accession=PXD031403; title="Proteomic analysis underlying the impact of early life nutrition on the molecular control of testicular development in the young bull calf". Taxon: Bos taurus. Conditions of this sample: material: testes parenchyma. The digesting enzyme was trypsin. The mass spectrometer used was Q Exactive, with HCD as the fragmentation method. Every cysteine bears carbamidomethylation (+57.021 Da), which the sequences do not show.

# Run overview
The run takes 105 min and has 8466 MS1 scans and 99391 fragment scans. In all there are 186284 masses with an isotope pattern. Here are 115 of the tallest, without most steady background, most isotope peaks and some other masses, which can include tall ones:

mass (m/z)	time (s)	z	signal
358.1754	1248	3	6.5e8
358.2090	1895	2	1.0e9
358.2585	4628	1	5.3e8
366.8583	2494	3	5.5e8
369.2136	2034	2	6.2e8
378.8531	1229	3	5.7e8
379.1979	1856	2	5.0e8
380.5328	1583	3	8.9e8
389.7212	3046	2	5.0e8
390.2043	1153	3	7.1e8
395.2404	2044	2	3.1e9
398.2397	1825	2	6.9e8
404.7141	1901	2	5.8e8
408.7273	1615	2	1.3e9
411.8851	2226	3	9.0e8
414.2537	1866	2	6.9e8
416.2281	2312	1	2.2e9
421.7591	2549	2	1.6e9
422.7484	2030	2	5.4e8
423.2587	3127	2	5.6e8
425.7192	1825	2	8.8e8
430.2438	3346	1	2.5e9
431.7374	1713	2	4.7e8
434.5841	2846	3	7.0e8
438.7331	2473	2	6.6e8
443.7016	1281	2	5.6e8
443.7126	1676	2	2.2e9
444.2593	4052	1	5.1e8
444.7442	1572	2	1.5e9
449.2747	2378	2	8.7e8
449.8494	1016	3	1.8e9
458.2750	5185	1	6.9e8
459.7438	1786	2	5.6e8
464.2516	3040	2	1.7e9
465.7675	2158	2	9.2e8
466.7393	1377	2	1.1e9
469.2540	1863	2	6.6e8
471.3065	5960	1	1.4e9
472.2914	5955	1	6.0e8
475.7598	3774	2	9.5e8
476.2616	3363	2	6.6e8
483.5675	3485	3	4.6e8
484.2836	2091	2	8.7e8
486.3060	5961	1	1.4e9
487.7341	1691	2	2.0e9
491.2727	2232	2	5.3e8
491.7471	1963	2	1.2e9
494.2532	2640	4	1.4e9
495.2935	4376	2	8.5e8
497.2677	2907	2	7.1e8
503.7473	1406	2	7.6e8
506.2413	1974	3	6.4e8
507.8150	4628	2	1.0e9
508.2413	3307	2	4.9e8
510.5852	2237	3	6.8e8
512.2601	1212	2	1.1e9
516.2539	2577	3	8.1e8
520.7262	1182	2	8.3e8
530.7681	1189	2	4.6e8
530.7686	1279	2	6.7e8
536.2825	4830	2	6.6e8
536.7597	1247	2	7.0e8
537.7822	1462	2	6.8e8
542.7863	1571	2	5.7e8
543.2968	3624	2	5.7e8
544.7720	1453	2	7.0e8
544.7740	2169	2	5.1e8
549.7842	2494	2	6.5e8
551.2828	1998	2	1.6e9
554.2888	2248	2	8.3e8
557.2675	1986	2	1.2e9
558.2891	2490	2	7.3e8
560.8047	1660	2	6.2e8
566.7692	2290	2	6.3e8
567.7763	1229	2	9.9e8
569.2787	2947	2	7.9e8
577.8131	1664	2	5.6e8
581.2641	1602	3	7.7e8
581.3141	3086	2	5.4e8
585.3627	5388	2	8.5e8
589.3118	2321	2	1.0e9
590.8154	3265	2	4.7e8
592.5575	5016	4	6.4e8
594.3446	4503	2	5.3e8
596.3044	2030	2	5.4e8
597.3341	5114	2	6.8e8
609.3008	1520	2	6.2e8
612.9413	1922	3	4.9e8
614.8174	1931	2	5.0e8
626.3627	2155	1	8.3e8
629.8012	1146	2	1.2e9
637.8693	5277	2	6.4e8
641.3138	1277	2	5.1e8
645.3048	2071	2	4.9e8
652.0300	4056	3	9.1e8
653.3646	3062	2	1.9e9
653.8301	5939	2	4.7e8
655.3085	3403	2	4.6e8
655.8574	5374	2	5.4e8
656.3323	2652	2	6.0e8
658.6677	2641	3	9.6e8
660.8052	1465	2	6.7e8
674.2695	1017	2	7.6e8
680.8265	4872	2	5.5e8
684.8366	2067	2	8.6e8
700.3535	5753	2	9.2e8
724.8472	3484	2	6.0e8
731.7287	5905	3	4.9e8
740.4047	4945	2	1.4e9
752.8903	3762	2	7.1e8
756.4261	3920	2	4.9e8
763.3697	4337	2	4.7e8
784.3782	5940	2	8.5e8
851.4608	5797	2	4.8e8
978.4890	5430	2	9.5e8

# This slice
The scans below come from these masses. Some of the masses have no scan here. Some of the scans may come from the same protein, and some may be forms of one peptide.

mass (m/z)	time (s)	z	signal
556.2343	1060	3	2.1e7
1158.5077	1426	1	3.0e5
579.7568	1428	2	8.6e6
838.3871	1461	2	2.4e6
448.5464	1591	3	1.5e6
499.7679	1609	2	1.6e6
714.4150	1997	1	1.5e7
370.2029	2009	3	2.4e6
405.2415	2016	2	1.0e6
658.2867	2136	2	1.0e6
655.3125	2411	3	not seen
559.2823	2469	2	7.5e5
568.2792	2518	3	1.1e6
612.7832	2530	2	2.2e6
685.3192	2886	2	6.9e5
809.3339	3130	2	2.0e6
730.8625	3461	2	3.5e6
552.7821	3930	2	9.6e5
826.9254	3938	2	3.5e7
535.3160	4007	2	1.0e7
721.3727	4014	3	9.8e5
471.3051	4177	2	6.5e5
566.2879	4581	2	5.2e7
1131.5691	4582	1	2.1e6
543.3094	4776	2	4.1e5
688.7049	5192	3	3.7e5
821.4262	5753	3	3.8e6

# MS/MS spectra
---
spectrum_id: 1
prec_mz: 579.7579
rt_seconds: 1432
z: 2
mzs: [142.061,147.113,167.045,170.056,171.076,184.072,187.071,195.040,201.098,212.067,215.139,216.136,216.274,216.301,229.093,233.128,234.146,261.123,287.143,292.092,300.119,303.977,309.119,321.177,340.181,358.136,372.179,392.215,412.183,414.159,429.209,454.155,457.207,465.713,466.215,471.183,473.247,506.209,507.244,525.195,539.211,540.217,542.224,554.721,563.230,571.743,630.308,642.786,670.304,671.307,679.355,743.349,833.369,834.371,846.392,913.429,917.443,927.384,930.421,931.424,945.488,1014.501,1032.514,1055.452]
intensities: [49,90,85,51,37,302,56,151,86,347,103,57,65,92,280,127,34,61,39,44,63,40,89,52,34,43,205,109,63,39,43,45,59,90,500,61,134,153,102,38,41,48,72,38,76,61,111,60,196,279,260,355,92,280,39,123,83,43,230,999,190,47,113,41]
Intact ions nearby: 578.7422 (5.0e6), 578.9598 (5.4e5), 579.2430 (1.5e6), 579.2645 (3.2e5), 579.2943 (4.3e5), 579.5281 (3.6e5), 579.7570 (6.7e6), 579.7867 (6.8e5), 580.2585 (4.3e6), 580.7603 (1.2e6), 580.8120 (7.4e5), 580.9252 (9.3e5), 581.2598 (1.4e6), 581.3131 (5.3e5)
Top candidate: NNPYYDASSK
Estimated confidence: secure, 99%
Close rivals: none close
Marked peaks:
212.067,b2-NH3
229.093,b2
930.421,y8
670.304,y6
392.215,y4
507.244,y5
833.369,y7
465.713,y8^2
147.113,y1
309.119,b3-NH3
201.098,a2
457.207,y8-NH3^2
216.136,y2-H2O
321.177,y3
539.211,PYYD internal
234.146,y2

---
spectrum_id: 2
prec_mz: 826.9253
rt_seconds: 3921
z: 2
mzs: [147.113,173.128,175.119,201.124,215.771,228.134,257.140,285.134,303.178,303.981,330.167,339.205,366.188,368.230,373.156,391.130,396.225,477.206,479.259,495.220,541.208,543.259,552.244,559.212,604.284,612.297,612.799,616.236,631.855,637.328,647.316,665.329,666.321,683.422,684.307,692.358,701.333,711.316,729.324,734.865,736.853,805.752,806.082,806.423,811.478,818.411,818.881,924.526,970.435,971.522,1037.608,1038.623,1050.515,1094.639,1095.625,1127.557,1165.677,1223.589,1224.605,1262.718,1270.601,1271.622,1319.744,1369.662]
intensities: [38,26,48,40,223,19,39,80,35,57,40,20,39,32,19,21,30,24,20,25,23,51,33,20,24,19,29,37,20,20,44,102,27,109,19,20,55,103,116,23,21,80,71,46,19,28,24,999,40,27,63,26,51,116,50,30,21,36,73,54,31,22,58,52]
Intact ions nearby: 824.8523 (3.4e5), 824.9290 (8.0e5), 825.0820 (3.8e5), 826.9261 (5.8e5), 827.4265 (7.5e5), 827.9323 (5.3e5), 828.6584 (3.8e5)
Top candidate: not identified

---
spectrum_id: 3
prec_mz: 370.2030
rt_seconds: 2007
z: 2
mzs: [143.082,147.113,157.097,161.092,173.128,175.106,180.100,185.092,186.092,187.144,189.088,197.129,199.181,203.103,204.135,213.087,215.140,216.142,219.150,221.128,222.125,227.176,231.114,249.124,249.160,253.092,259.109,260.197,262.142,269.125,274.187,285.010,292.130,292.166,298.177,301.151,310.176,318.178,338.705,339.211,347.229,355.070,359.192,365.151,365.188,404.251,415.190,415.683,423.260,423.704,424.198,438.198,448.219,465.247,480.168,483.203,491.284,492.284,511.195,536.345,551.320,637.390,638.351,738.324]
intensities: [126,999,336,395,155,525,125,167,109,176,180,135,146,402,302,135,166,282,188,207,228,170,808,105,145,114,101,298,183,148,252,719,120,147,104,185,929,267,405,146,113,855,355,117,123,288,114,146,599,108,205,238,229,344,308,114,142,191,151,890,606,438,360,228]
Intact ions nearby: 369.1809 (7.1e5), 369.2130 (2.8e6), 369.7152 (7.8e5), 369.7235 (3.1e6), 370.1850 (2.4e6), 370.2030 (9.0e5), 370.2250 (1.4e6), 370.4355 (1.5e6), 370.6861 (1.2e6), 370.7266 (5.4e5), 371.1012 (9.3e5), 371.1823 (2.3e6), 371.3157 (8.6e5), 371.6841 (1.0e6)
Top candidate: TSFGSLK
Estimated confidence: probable, 95%
Close rivals: none close
Marked peaks:
147.113,y1
551.320,y5
161.092,a2
638.351,y6
260.197,y2
404.251,y4
189.088,b2
347.229,y3

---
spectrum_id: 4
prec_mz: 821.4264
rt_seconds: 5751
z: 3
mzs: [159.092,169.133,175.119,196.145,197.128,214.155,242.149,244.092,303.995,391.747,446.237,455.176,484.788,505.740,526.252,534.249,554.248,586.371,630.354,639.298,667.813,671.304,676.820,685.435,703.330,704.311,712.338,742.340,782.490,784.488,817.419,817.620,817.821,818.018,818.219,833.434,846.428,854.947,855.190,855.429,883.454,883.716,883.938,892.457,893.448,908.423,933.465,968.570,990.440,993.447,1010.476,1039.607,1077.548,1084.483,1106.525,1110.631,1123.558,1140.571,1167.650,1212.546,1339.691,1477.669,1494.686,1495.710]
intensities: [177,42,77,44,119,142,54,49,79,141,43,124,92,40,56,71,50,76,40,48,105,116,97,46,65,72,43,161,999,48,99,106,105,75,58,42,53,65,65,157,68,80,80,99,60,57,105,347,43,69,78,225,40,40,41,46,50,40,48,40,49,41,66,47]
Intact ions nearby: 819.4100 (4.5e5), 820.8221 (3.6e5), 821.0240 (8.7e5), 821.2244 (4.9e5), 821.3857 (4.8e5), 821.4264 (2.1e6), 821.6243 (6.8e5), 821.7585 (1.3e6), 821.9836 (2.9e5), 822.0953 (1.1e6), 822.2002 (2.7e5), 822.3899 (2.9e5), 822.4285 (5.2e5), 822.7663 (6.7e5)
Top candidate: QIEGHTICALGDGAAWPVQGLIR
Estimated confidence: secure, 99%
Close rivals: none close
Marked peaks:
782.490,y7
968.570,y8
1039.607,y9
159.092,Imm-W
214.155,a2
391.747,y7^2
197.128,PV internal
667.813,b13-H2O^2
676.820,b13^2
484.788,y8^2
1010.476,b9
175.119,y1
586.371,y5
993.447,b9-NH3
1494.686,b15
703.330,b14-H2O^2
242.149,b2
1123.558,b10
244.092,DGA internal
1167.650,y11
639.298,b12-H2O^2
685.435,y6
1110.631,y10
712.338,b14^2
833.434,y16-H2O^2
169.133,PV-CO internal
1477.669,b15-NH3
1106.525,b10-NH3
505.740,b9^2

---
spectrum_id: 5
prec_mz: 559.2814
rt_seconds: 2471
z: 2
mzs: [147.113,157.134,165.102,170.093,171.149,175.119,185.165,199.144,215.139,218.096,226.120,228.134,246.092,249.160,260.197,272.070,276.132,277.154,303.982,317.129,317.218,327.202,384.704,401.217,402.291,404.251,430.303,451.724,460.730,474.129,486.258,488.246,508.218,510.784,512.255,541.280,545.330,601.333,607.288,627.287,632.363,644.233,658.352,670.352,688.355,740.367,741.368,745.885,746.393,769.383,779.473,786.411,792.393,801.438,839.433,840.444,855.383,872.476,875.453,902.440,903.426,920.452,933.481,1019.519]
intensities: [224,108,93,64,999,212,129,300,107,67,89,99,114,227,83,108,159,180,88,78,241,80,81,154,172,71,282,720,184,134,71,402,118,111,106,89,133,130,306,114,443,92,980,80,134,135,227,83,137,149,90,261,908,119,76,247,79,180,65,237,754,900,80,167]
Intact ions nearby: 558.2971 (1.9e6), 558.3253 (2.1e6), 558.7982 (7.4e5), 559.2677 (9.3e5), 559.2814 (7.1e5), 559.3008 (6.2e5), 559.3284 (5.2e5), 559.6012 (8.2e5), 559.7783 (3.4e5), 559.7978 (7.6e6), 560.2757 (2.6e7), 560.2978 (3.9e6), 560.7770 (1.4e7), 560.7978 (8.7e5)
Top candidate: NMALFTHQR
Estimated confidence: probable, 90%
Close rivals: none close
Marked peaks:
175.119,y1
872.476,y7
688.355,y5
801.438,y6
246.092,b2
541.280,y4
317.129,b3
218.096,a2
Looks chimeric with: VVQCSDLGLK, 2+, precursor 559.80. Ions: y1 147.113, b2 199.144, y2 260.197, y3 317.218, b3 327.202, y4 430.303, y5 545.330, y6 632.363, y7 792.393, y8 920.452, y9 1019.519

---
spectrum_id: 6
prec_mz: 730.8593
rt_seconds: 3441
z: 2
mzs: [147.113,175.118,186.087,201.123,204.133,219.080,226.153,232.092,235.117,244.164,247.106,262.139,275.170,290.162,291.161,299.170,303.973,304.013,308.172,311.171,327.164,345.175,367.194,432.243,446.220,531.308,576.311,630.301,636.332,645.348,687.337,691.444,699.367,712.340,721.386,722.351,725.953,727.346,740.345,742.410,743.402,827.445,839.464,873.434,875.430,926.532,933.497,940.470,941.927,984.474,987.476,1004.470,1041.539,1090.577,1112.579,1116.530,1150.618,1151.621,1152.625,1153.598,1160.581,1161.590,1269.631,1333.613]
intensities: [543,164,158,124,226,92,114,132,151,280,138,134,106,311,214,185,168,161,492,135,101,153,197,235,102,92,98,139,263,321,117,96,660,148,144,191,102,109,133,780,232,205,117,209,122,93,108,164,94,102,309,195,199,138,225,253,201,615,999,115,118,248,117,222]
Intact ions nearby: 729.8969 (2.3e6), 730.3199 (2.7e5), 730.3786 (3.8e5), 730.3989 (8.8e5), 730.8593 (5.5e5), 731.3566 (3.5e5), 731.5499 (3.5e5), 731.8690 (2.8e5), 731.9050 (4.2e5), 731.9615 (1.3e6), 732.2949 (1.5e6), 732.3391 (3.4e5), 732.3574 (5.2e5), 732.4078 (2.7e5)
Top candidate: SGSLENMPNVGIN(+0.98)K
Estimated confidence: secure, 99%
Close rivals: none close
Marked peaks:
742.410,y7
147.113,y1
645.348,y6
987.476,y9
1116.530,y10
432.243,y4
873.434,y8
722.351,precursor-NH3^2
345.175,b4
311.171,PNV internal
262.139,y2
232.092,b3
687.337,y13^2
327.164,b4-H2O
531.308,y5

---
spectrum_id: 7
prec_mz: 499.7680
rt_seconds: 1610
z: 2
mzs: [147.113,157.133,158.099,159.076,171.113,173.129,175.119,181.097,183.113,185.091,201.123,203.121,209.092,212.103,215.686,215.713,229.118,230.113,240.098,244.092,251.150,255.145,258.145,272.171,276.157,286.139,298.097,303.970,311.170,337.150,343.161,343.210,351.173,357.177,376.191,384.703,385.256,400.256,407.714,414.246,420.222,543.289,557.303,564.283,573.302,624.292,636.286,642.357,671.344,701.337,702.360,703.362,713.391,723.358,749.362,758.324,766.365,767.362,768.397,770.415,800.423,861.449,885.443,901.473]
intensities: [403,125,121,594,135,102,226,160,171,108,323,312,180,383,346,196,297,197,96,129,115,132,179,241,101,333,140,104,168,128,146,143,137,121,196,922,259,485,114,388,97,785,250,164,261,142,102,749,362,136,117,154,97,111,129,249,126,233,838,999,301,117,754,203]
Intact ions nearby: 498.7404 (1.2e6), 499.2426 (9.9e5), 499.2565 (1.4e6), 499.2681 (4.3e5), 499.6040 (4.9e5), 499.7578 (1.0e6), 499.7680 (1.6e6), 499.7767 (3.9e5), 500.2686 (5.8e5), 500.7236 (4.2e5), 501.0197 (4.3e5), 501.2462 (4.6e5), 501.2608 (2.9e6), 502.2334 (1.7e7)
Top candidate: IDGAVEAAPR
Estimated confidence: secure, 99%
Close rivals: none close
Marked peaks:
770.415,y8
543.289,y5
885.443,y9
642.357,y6
414.246,y4
286.139,b3
201.123,a2
229.118,b2
272.171,y2
175.119,y1
258.145,a3
343.161,DGAV internal
343.210,y3
255.145,y2-NH3
244.092,DGA internal
357.177,b4
713.391,y7

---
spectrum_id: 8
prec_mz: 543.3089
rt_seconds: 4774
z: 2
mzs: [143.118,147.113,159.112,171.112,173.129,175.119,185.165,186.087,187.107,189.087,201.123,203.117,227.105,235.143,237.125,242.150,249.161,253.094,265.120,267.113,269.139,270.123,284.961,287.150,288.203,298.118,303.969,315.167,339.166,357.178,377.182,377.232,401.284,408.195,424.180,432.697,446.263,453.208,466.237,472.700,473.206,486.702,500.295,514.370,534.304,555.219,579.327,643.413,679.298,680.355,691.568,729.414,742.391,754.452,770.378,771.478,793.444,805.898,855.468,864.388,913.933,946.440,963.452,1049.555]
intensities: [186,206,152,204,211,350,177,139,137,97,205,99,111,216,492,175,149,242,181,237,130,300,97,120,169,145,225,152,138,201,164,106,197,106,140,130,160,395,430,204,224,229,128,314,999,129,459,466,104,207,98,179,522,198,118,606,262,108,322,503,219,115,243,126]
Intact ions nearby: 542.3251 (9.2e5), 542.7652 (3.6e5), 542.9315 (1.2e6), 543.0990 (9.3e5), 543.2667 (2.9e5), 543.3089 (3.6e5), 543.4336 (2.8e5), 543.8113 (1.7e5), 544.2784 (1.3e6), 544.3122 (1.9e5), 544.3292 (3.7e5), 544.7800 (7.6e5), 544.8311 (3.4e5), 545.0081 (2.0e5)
Top candidate: QWQELLLR
Estimated confidence: secure, 99%
Close rivals: none close
Marked peaks:
534.304,precursor-H2O^2
771.478,y6
643.413,y5
175.119,y1
514.370,y4
754.452,y6-NH3
401.284,y3
288.203,y2
298.118,b2-NH3
555.219,b4-NH3
287.150,a2
377.232,y6-H2O^2

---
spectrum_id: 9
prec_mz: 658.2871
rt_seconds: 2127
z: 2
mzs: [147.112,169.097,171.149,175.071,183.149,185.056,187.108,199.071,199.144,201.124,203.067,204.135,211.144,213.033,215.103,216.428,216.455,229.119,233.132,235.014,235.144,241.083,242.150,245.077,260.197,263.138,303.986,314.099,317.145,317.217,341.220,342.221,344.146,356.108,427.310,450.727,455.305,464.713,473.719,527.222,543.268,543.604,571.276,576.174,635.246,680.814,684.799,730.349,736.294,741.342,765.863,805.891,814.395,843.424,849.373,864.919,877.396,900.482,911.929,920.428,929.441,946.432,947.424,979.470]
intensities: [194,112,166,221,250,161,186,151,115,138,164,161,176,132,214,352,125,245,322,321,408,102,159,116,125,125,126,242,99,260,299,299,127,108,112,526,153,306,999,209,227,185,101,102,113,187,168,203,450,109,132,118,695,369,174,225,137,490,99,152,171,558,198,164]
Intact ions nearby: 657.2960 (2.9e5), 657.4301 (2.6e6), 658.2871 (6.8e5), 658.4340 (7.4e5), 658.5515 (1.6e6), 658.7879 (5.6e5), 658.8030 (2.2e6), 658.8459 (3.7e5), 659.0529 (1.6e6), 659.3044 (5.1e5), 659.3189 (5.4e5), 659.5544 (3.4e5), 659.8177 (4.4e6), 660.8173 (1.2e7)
Top candidate: none found

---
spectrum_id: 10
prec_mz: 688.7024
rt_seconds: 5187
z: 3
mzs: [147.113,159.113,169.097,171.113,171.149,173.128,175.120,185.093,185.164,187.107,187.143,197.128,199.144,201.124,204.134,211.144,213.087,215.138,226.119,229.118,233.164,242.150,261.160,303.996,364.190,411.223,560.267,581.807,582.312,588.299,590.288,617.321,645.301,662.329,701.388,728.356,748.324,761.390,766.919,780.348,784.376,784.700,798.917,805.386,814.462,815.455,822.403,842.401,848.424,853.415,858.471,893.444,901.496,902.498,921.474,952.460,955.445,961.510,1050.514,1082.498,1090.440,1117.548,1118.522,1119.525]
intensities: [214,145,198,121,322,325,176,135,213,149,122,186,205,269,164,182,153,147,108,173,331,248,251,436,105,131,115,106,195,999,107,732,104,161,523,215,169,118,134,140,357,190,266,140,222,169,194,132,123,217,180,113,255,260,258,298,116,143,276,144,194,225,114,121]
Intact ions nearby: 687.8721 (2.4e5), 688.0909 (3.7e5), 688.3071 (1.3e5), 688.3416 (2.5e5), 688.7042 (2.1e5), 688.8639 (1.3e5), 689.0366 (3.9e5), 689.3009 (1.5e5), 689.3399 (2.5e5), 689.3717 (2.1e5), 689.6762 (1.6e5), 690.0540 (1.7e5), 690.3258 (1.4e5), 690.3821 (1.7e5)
Top candidate: LNHQESLVELSLLPDATGK
Estimated confidence: secure, 99%
Close rivals: none close
Marked peaks:
588.299,y6
617.321,b11-NH3^2
701.388,y7
1050.514,b9
902.498,y9 isotope
921.474,b8
901.496,y9
814.462,y8
147.113,y1
582.312,b10^2
822.403,b7
204.134,y2
187.107,y2-NH3
805.386,b7-NH3

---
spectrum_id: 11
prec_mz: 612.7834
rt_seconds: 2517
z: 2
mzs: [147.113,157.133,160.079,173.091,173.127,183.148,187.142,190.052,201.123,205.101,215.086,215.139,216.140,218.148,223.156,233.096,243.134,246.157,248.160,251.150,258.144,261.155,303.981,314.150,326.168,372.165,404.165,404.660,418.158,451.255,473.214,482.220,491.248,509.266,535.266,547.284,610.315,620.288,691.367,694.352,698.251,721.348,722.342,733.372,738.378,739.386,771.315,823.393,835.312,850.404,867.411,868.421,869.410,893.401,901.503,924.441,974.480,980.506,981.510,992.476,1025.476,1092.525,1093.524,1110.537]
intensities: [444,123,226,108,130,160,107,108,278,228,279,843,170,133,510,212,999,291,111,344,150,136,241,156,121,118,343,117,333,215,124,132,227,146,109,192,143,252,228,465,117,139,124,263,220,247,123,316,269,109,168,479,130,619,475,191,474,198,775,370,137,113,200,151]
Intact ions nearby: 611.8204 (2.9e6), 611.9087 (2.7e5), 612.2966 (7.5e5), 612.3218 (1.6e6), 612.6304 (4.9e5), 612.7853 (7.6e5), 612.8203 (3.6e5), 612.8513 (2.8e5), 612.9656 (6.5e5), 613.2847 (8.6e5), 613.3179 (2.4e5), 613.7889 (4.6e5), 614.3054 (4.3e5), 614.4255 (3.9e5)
Top candidate: MTVCLETENK
Estimated confidence: secure, 99%
Close rivals: none close
Marked peaks:
893.401,y7
147.113,y1
992.476,y8
215.086,b2-H2O
733.372,y6
620.288,y5
205.101,a2
491.248,y4
233.096,b2
1093.524,y9
314.150,b3-H2O
261.155,y2

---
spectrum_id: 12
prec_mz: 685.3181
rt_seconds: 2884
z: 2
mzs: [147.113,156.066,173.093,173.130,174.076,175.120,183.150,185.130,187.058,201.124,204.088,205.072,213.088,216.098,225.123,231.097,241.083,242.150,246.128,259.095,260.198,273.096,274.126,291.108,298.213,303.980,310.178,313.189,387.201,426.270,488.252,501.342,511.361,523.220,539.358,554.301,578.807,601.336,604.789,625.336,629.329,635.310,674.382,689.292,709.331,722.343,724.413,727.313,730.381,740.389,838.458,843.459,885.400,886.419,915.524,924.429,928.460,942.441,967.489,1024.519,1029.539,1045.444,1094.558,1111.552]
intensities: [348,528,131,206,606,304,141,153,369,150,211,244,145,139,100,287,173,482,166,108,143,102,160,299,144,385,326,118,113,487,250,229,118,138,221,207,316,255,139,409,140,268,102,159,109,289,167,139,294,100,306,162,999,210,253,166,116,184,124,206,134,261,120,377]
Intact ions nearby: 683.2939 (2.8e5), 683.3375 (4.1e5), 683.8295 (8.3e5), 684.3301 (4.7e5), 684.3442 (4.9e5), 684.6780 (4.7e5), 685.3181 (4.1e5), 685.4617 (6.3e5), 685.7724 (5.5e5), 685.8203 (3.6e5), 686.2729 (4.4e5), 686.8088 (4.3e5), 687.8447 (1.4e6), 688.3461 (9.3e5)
Top candidate: EESGENVAMIYK
Estimated confidence: secure, 99%
Close rivals: none close
Marked peaks:
625.336,y5
1111.552,y10
147.113,y1
310.178,y2
838.458,y7
231.097,a2
554.301,y4
1024.519,y9
241.083,b2-H2O
724.413,y6
967.489,y8
259.095,b2

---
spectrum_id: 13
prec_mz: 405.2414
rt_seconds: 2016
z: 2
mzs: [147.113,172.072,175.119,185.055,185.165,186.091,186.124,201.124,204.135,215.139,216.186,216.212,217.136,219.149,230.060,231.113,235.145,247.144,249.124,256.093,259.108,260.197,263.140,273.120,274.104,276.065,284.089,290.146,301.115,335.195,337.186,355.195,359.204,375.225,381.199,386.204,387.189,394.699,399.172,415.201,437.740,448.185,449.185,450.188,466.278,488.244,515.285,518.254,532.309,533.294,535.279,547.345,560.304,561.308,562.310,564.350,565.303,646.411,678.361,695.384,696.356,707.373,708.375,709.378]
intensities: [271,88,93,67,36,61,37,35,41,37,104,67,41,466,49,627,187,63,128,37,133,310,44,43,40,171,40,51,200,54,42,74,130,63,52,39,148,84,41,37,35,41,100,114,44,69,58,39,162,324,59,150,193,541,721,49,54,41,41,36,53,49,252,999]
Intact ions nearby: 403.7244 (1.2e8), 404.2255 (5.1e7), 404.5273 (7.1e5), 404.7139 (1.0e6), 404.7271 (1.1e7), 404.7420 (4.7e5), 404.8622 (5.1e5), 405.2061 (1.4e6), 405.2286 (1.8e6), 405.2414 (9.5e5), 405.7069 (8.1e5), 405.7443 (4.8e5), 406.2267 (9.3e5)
Top candidate: YVVLTSK
Estimated confidence: probable, 90%
Close rivals: none close
Marked peaks:
147.113,y1
235.145,a2
547.345,y5
335.195,y3
263.140,b2
646.411,y6

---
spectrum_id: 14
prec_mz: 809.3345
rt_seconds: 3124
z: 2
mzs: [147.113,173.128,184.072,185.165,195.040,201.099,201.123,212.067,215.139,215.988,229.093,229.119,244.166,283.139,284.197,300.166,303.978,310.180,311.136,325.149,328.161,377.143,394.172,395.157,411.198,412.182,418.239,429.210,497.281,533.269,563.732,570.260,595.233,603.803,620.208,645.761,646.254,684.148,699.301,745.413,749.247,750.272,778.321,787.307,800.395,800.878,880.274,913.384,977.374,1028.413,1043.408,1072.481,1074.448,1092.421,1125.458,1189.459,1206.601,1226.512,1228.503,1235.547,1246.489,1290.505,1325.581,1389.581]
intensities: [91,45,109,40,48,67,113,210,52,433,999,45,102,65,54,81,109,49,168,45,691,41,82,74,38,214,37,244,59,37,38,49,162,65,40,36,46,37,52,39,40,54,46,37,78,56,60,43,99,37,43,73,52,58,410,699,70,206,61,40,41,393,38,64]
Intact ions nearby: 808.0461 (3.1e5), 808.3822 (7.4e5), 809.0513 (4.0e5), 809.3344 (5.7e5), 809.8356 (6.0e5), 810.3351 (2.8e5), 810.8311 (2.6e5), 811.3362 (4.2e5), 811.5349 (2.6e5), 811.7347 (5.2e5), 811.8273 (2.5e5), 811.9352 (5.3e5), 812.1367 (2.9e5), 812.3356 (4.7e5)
Top candidate: NNVTPDMM(+15.99)EEMYK
Estimated confidence: uncertain, 55%
Close rivals: NNVTPDM(+15.99)MEEMYK (uncertain, 45%)
Marked peaks, taking the likeliest candidate:
229.093,b2
1189.459,y9
328.161,b3
1125.458,y9-CH4SO
1290.505,y10
429.210,b4
412.182,b4-NH3
212.067,b2-NH3
1226.512,y10-CH4SO
311.136,b3-NH3
595.233,y9^2
201.123,VT internal
977.374,y7
147.113,y1
300.166,a3
201.099,a2
1389.581,y11
699.301,y5
310.180,y2
570.260,y4
173.128,VT-CO internal
913.384,y7-CH4SO
749.247,PDMM(+15.99)EE internal
620.208,PDMM(+15.99)E internal
1325.581,y11-CH4SO
411.198,b4-H2O
1028.413,y8-CH4SO
645.761,y10^2

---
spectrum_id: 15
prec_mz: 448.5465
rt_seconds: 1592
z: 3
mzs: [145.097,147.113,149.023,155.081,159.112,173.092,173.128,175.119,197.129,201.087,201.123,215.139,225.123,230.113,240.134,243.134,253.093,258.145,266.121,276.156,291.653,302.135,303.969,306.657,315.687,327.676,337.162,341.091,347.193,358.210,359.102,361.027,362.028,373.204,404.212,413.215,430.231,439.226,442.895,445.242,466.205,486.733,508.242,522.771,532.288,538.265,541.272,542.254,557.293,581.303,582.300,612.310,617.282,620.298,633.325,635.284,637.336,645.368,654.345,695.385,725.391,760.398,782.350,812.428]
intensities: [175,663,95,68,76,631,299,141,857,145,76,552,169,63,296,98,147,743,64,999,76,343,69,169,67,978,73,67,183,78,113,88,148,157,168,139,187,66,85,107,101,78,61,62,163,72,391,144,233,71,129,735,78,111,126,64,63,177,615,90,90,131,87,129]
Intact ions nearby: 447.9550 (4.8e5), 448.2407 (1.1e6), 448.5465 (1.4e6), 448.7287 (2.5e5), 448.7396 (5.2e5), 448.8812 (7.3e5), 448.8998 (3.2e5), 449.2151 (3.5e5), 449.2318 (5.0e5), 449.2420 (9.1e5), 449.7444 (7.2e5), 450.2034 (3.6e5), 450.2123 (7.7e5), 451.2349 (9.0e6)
Top candidate: EIECSIAGAHEK
Estimated confidence: secure, 99%
Close rivals: none close
Marked peaks:
276.156,y2
258.145,y2-H2O
612.310,y6
147.113,y1
215.139,a2
541.272,y5
225.123,b2-H2O
306.657,y6^2
542.254,y10-H2O^2
413.215,y3
812.428,y8
243.134,b2
725.391,y7
486.733,y9^2
337.162,AGAH internal

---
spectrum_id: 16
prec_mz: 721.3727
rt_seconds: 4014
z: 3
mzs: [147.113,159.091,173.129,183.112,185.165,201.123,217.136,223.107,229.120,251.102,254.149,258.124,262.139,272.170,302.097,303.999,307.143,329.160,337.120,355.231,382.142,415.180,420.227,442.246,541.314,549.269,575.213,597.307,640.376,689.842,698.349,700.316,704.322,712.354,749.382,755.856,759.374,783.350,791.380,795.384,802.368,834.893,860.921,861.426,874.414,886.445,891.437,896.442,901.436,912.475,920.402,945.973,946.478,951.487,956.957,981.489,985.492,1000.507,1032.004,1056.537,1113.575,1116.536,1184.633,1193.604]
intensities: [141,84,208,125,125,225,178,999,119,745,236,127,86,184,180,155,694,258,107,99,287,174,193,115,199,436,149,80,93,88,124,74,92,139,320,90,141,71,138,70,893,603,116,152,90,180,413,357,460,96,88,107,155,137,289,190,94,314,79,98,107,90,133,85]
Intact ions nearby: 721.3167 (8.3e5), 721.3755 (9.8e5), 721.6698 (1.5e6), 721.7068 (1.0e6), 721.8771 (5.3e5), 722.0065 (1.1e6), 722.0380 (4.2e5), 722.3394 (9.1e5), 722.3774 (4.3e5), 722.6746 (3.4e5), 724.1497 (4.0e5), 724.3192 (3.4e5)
Top candidate: VTAVALTDSVHNVWHQEAGK
Estimated confidence: probable, 90%
Close rivals: none close
Marked peaks:
896.442,y16^2
254.149,b3-H2O
201.123,b2
173.129,a2
981.489,y18^2
946.478,y17^2 isotope
861.426,y15^2 isotope
147.113,y1
258.124,y5-NH3^2
183.112,b2-H2O
860.921,y15^2
945.973,y17^2
159.091,Imm-W
1032.004,y19^2
795.384,y14-H2O^2
Looks chimeric with: SYMISADMAHAVHPNYLDK, 3+, precursor 721.67. Ions: b2 251.102, y2 262.139, b3 382.142, y6 749.382, y7 886.445, y9 1056.537, y10 1193.604

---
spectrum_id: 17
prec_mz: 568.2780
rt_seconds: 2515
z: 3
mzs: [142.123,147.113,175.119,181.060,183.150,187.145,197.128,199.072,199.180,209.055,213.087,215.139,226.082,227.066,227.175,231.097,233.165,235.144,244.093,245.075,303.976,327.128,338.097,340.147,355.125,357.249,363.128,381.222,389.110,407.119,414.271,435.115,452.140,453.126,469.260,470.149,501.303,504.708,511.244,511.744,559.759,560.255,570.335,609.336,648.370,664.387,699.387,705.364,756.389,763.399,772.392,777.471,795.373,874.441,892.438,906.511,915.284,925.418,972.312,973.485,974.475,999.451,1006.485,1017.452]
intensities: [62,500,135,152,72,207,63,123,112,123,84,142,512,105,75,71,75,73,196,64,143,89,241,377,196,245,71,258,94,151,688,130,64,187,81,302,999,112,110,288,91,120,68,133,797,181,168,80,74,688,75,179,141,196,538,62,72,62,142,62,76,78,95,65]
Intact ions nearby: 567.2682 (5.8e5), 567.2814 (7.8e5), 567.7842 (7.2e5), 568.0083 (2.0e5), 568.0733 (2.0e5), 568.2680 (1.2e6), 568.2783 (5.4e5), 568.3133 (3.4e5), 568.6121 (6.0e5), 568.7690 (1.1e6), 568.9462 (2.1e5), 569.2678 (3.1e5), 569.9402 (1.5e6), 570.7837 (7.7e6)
Top candidate: LTLNCQNSYVEPHK
Estimated confidence: probable, 90%
Close rivals: none close
Marked peaks:
147.113,y1
381.222,y3
187.145,a2
215.139,b2
795.373,y13^2
609.336,y5
772.392,y6
197.128,b2-H2O
973.485,y8
Looks chimeric with: ENEDFSGPLK, 2+, precursor 568.27. Ions: b2 244.093, y3 357.249, y4 414.271, y5 501.303, y6 648.370, y7 763.399, y8 892.438, y9 1006.485

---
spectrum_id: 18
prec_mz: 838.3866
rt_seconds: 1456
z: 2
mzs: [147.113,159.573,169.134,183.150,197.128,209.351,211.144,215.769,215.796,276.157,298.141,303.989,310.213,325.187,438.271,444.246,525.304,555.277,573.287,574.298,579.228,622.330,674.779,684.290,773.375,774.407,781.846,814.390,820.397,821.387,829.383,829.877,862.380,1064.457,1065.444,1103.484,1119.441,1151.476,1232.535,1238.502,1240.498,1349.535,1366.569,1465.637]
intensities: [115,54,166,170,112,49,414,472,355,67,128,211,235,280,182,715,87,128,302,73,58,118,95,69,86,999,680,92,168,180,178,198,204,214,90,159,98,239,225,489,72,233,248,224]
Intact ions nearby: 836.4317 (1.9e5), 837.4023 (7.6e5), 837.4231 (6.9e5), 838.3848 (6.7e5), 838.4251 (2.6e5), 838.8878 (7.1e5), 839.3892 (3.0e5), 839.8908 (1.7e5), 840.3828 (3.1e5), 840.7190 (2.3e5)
Top candidate: IPVQSSSDSSDEPAEK
Estimated confidence: secure, 99%
Close rivals: none close
Marked peaks:
444.246,y4
781.846,y15^2
1238.502,y12
211.144,b2
573.287,y5
325.187,PVQ internal
1366.569,y13
1151.476,y11
310.213,b3
1349.535,y13-NH3
1232.535,b12
1465.637,y14
862.380,y8
829.877,precursor-NH3^2
438.271,b4
829.383,precursor-H2O^2
183.150,a2
169.134,PV-CO internal
1103.484,b11
298.141,EPA internal
555.277,y5-H2O
147.113,y1
197.128,PV internal
674.779,y13-H2O^2
814.390,b8
525.304,b5
276.157,y2

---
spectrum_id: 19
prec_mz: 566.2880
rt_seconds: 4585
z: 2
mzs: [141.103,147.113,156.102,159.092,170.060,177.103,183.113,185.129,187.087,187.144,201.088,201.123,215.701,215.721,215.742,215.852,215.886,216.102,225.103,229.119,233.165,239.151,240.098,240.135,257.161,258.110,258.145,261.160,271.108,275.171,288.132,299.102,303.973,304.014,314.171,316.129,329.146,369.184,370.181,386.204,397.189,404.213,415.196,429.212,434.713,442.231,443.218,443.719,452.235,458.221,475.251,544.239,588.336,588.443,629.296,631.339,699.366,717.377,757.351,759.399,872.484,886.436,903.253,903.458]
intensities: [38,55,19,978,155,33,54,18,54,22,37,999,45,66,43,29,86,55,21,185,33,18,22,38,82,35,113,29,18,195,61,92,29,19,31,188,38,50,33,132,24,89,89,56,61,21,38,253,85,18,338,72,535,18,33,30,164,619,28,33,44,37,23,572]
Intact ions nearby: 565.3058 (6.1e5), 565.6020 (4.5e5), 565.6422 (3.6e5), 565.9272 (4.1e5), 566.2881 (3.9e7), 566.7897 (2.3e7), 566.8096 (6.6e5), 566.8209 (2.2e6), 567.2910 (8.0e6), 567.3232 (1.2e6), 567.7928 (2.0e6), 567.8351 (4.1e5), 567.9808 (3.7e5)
Top candidate: DLWELAEQK
Estimated confidence: secure, 99%
Close rivals: none close
Marked peaks:
201.123,a2
159.092,Imm-W
717.377,y6
903.458,y7
588.336,y5
475.251,y4
443.719,y7-NH3^2
275.171,y2
316.129,WE internal
229.119,b2
699.366,y6-H2O
386.204,y3-H2O
258.145,y2-NH3
404.213,y3
415.196,b3
452.235,y7^2
257.161,y2-H2O
544.239,b4
288.132,WE-CO internal
429.212,LWE internal
147.113,y1
329.146,AEQ internal
201.088,AE internal
886.436,y7-NH3
258.110,EQ internal
314.171,ELA internal
397.189,b3-H2O
240.098,EQ-H2O internal
442.231,LAEQ internal
185.129,LA internal
458.221,y4-NH3

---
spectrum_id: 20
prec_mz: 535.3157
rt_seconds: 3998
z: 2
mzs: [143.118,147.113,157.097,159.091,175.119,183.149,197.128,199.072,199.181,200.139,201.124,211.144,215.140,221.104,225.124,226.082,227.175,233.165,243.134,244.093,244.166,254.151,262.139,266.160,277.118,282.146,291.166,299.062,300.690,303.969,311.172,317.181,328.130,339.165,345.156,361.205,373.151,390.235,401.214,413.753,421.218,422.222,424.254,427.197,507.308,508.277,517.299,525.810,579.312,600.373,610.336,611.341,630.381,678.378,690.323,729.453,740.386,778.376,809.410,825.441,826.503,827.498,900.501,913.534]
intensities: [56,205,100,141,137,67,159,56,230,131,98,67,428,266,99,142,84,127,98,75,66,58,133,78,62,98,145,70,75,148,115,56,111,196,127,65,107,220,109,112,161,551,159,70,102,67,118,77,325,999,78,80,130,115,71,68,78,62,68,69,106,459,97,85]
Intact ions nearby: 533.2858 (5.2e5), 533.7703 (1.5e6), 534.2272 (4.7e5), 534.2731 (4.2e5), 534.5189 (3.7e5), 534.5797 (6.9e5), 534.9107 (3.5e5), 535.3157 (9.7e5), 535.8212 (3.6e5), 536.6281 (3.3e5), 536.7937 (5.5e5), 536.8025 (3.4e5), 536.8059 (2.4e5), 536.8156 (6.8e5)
Top candidate: GVSPVLAAIDK
Estimated confidence: probable, 90%
Close rivals: none close
Marked peaks:
147.113,y1
262.139,y2
630.381,y6
517.299,y5
413.753,y8^2
826.503,y8
157.097,b2
913.534,y9
729.453,y7
Looks chimeric with: ELGGIPIVGSK, 2+, precursor 535.32. Ions: b2 243.134, y3 291.166, y4 390.235, y6 600.373, y9 827.498

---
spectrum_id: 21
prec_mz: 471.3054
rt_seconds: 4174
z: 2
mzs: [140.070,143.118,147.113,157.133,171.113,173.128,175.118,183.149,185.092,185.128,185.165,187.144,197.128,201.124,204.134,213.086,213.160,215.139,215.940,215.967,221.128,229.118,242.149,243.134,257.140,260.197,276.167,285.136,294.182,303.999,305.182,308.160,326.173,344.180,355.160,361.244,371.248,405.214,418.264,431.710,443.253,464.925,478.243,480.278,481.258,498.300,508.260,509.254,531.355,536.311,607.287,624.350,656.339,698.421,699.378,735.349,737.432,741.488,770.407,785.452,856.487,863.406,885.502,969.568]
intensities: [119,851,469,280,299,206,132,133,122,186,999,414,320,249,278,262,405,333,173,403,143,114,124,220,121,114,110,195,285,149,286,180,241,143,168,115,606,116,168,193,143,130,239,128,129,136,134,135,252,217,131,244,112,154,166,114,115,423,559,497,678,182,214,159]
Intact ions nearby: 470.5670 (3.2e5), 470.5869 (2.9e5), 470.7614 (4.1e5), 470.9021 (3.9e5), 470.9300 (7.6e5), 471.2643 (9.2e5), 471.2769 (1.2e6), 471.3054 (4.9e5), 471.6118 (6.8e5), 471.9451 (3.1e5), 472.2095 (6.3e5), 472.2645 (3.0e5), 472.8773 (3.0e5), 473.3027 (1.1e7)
Top candidate: VTPLGLTLK
Estimated confidence: secure, 98%
Close rivals: none close
Marked peaks:
371.248,y7^2
147.113,y1
741.488,y7
531.355,y5
201.124,b2
173.128,a2
361.244,y3
260.197,y2
Looks chimeric with: GIAYIEFK, 2+, precursor 470.76. Ions: b2 171.113, b3 242.149, y2 294.182, b4 405.214, y4 536.311, y6 770.407

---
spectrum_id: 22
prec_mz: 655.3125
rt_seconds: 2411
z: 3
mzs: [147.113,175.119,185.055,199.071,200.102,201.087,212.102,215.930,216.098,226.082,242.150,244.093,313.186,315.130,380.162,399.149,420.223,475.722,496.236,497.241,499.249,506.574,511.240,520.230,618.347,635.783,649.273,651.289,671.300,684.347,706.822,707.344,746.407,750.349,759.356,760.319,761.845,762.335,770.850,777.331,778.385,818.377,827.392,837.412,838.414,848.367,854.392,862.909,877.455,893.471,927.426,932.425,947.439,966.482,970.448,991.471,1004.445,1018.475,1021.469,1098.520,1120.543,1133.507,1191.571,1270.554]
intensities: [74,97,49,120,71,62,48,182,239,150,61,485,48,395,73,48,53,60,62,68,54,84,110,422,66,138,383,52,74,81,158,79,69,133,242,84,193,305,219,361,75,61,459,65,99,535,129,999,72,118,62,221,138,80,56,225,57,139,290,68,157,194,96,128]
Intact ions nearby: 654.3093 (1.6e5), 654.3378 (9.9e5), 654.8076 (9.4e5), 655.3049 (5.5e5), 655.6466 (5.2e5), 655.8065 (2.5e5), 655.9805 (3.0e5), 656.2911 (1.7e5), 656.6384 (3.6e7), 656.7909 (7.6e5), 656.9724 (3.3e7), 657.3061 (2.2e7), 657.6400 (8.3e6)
Top candidate: none found

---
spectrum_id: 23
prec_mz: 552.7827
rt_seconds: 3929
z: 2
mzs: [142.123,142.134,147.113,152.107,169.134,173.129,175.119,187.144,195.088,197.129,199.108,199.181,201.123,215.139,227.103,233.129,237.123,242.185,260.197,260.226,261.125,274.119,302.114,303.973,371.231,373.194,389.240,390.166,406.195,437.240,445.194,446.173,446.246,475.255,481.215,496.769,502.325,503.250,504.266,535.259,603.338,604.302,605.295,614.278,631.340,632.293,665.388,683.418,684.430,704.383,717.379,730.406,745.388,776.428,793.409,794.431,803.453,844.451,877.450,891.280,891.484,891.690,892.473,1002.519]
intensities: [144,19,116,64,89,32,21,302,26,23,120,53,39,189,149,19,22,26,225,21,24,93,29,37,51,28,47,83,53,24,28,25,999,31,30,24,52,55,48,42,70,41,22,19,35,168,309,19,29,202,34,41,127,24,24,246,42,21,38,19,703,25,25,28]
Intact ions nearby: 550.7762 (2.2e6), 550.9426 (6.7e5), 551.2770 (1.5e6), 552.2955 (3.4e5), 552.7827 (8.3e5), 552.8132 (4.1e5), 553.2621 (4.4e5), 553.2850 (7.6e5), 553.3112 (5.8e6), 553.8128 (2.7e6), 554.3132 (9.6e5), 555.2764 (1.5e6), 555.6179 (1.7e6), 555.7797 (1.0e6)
Top candidate: (+42.01)-MGAVTDDLLK
Estimated confidence: uncertain, 60%
Close rivals: none close
Marked peaks:
260.197,y2
704.383,y6
147.113,y1
274.119,a3
603.338,y5
803.453,y7
302.114,b3
242.185,y2-H2O
Looks chimeric with: LTPEYLELK, 2+, precursor 553.31. Ions: b2 215.139, y3 389.240, y4 502.325, b5 604.302, y5 665.388, b6 717.379, y6 794.431, y7 891.484

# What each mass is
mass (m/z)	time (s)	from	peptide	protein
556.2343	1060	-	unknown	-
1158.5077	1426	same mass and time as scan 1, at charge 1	NNPYYDASSK	THYN1
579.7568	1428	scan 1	NNPYYDASSK	THYN1
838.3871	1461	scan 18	IPVQSSSDSSDEPAEK	ARB2A
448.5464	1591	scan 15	EIECSIAGAHEK	THOC7
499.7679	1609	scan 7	IDGAVEAAPR	RPUSD2
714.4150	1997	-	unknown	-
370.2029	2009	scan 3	TSFGSLK	NDUFV1
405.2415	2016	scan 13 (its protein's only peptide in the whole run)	YVVLTSK	FUCA2 (rests on one peptide)
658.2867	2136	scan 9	unknown	-
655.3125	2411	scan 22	unknown	-
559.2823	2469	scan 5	NMALFTHQR	THYN1
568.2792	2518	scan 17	LTLNCQNSYVEPHK	SPG21
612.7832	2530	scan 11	MTVCLETENK	BLVRA
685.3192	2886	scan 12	EESGENVAMIYK	FBXO7
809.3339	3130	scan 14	NNVTPDMM(+15.99)EEMYK (site uncertain)	RPL5
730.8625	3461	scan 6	SGSLENMPNVGIN(+0.98)K	BLVRA
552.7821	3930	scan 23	(+42.01)-MGAVTDDLLK (uncertain)	THOC7, if the peptide is right
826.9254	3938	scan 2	unknown	-
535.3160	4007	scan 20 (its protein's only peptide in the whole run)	GVSPVLAAIDK	ZNF414 (rests on one peptide)
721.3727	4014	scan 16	VTAVALTDSVHNVWHQEAGK	ARB2A
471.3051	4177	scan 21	VTPLGLTLK	PDCD11
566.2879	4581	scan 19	DLWELAEQK	BLVRA
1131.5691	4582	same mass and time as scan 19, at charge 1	DLWELAEQK	BLVRA
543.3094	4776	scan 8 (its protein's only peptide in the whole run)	QWQELLLR	FRMD8 (rests on one peptide)
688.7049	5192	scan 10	LNHQESLVELSLLPDATGK	PDCD11
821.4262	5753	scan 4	QIEGHTICALGDGAAWPVQGLIR	NDUFV1

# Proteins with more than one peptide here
- Scans 1 and 5: 2 peptides of Thymocyte nuclear protein 1 (THYN1, A0AAA9TG00). These scans cover residues 144-153 and 195-203 of its 226 residues.
- Scans 3 and 4: 2 peptides of NADH dehydrogenase [ubiquinone] flavoprotein 1, mitochondrial (NDUFV1, P25708). These scans cover residues 30-36 and 418-440 of its 464 residues.
- Scans 6, 11 and 19: 3 peptides of Biliverdin reductase A (BLVRA, A0AAA9T1Q1). These scans cover residues 133-141, 225-234 and 259-272 of its 320 residues.
- Scans 10 and 21: 2 peptides of Protein RRP5 homolog (PDCD11, A7MB10). These scans cover residues 291-299 and 1384-1402 of its 1874 residues.
- Scans 16 and 18: 2 peptides of ARB2 cotranscriptional regulator A (ARB2A, A0A3Q1NM09). These scans cover residues 211-226 and 314-333 of its 416 residues.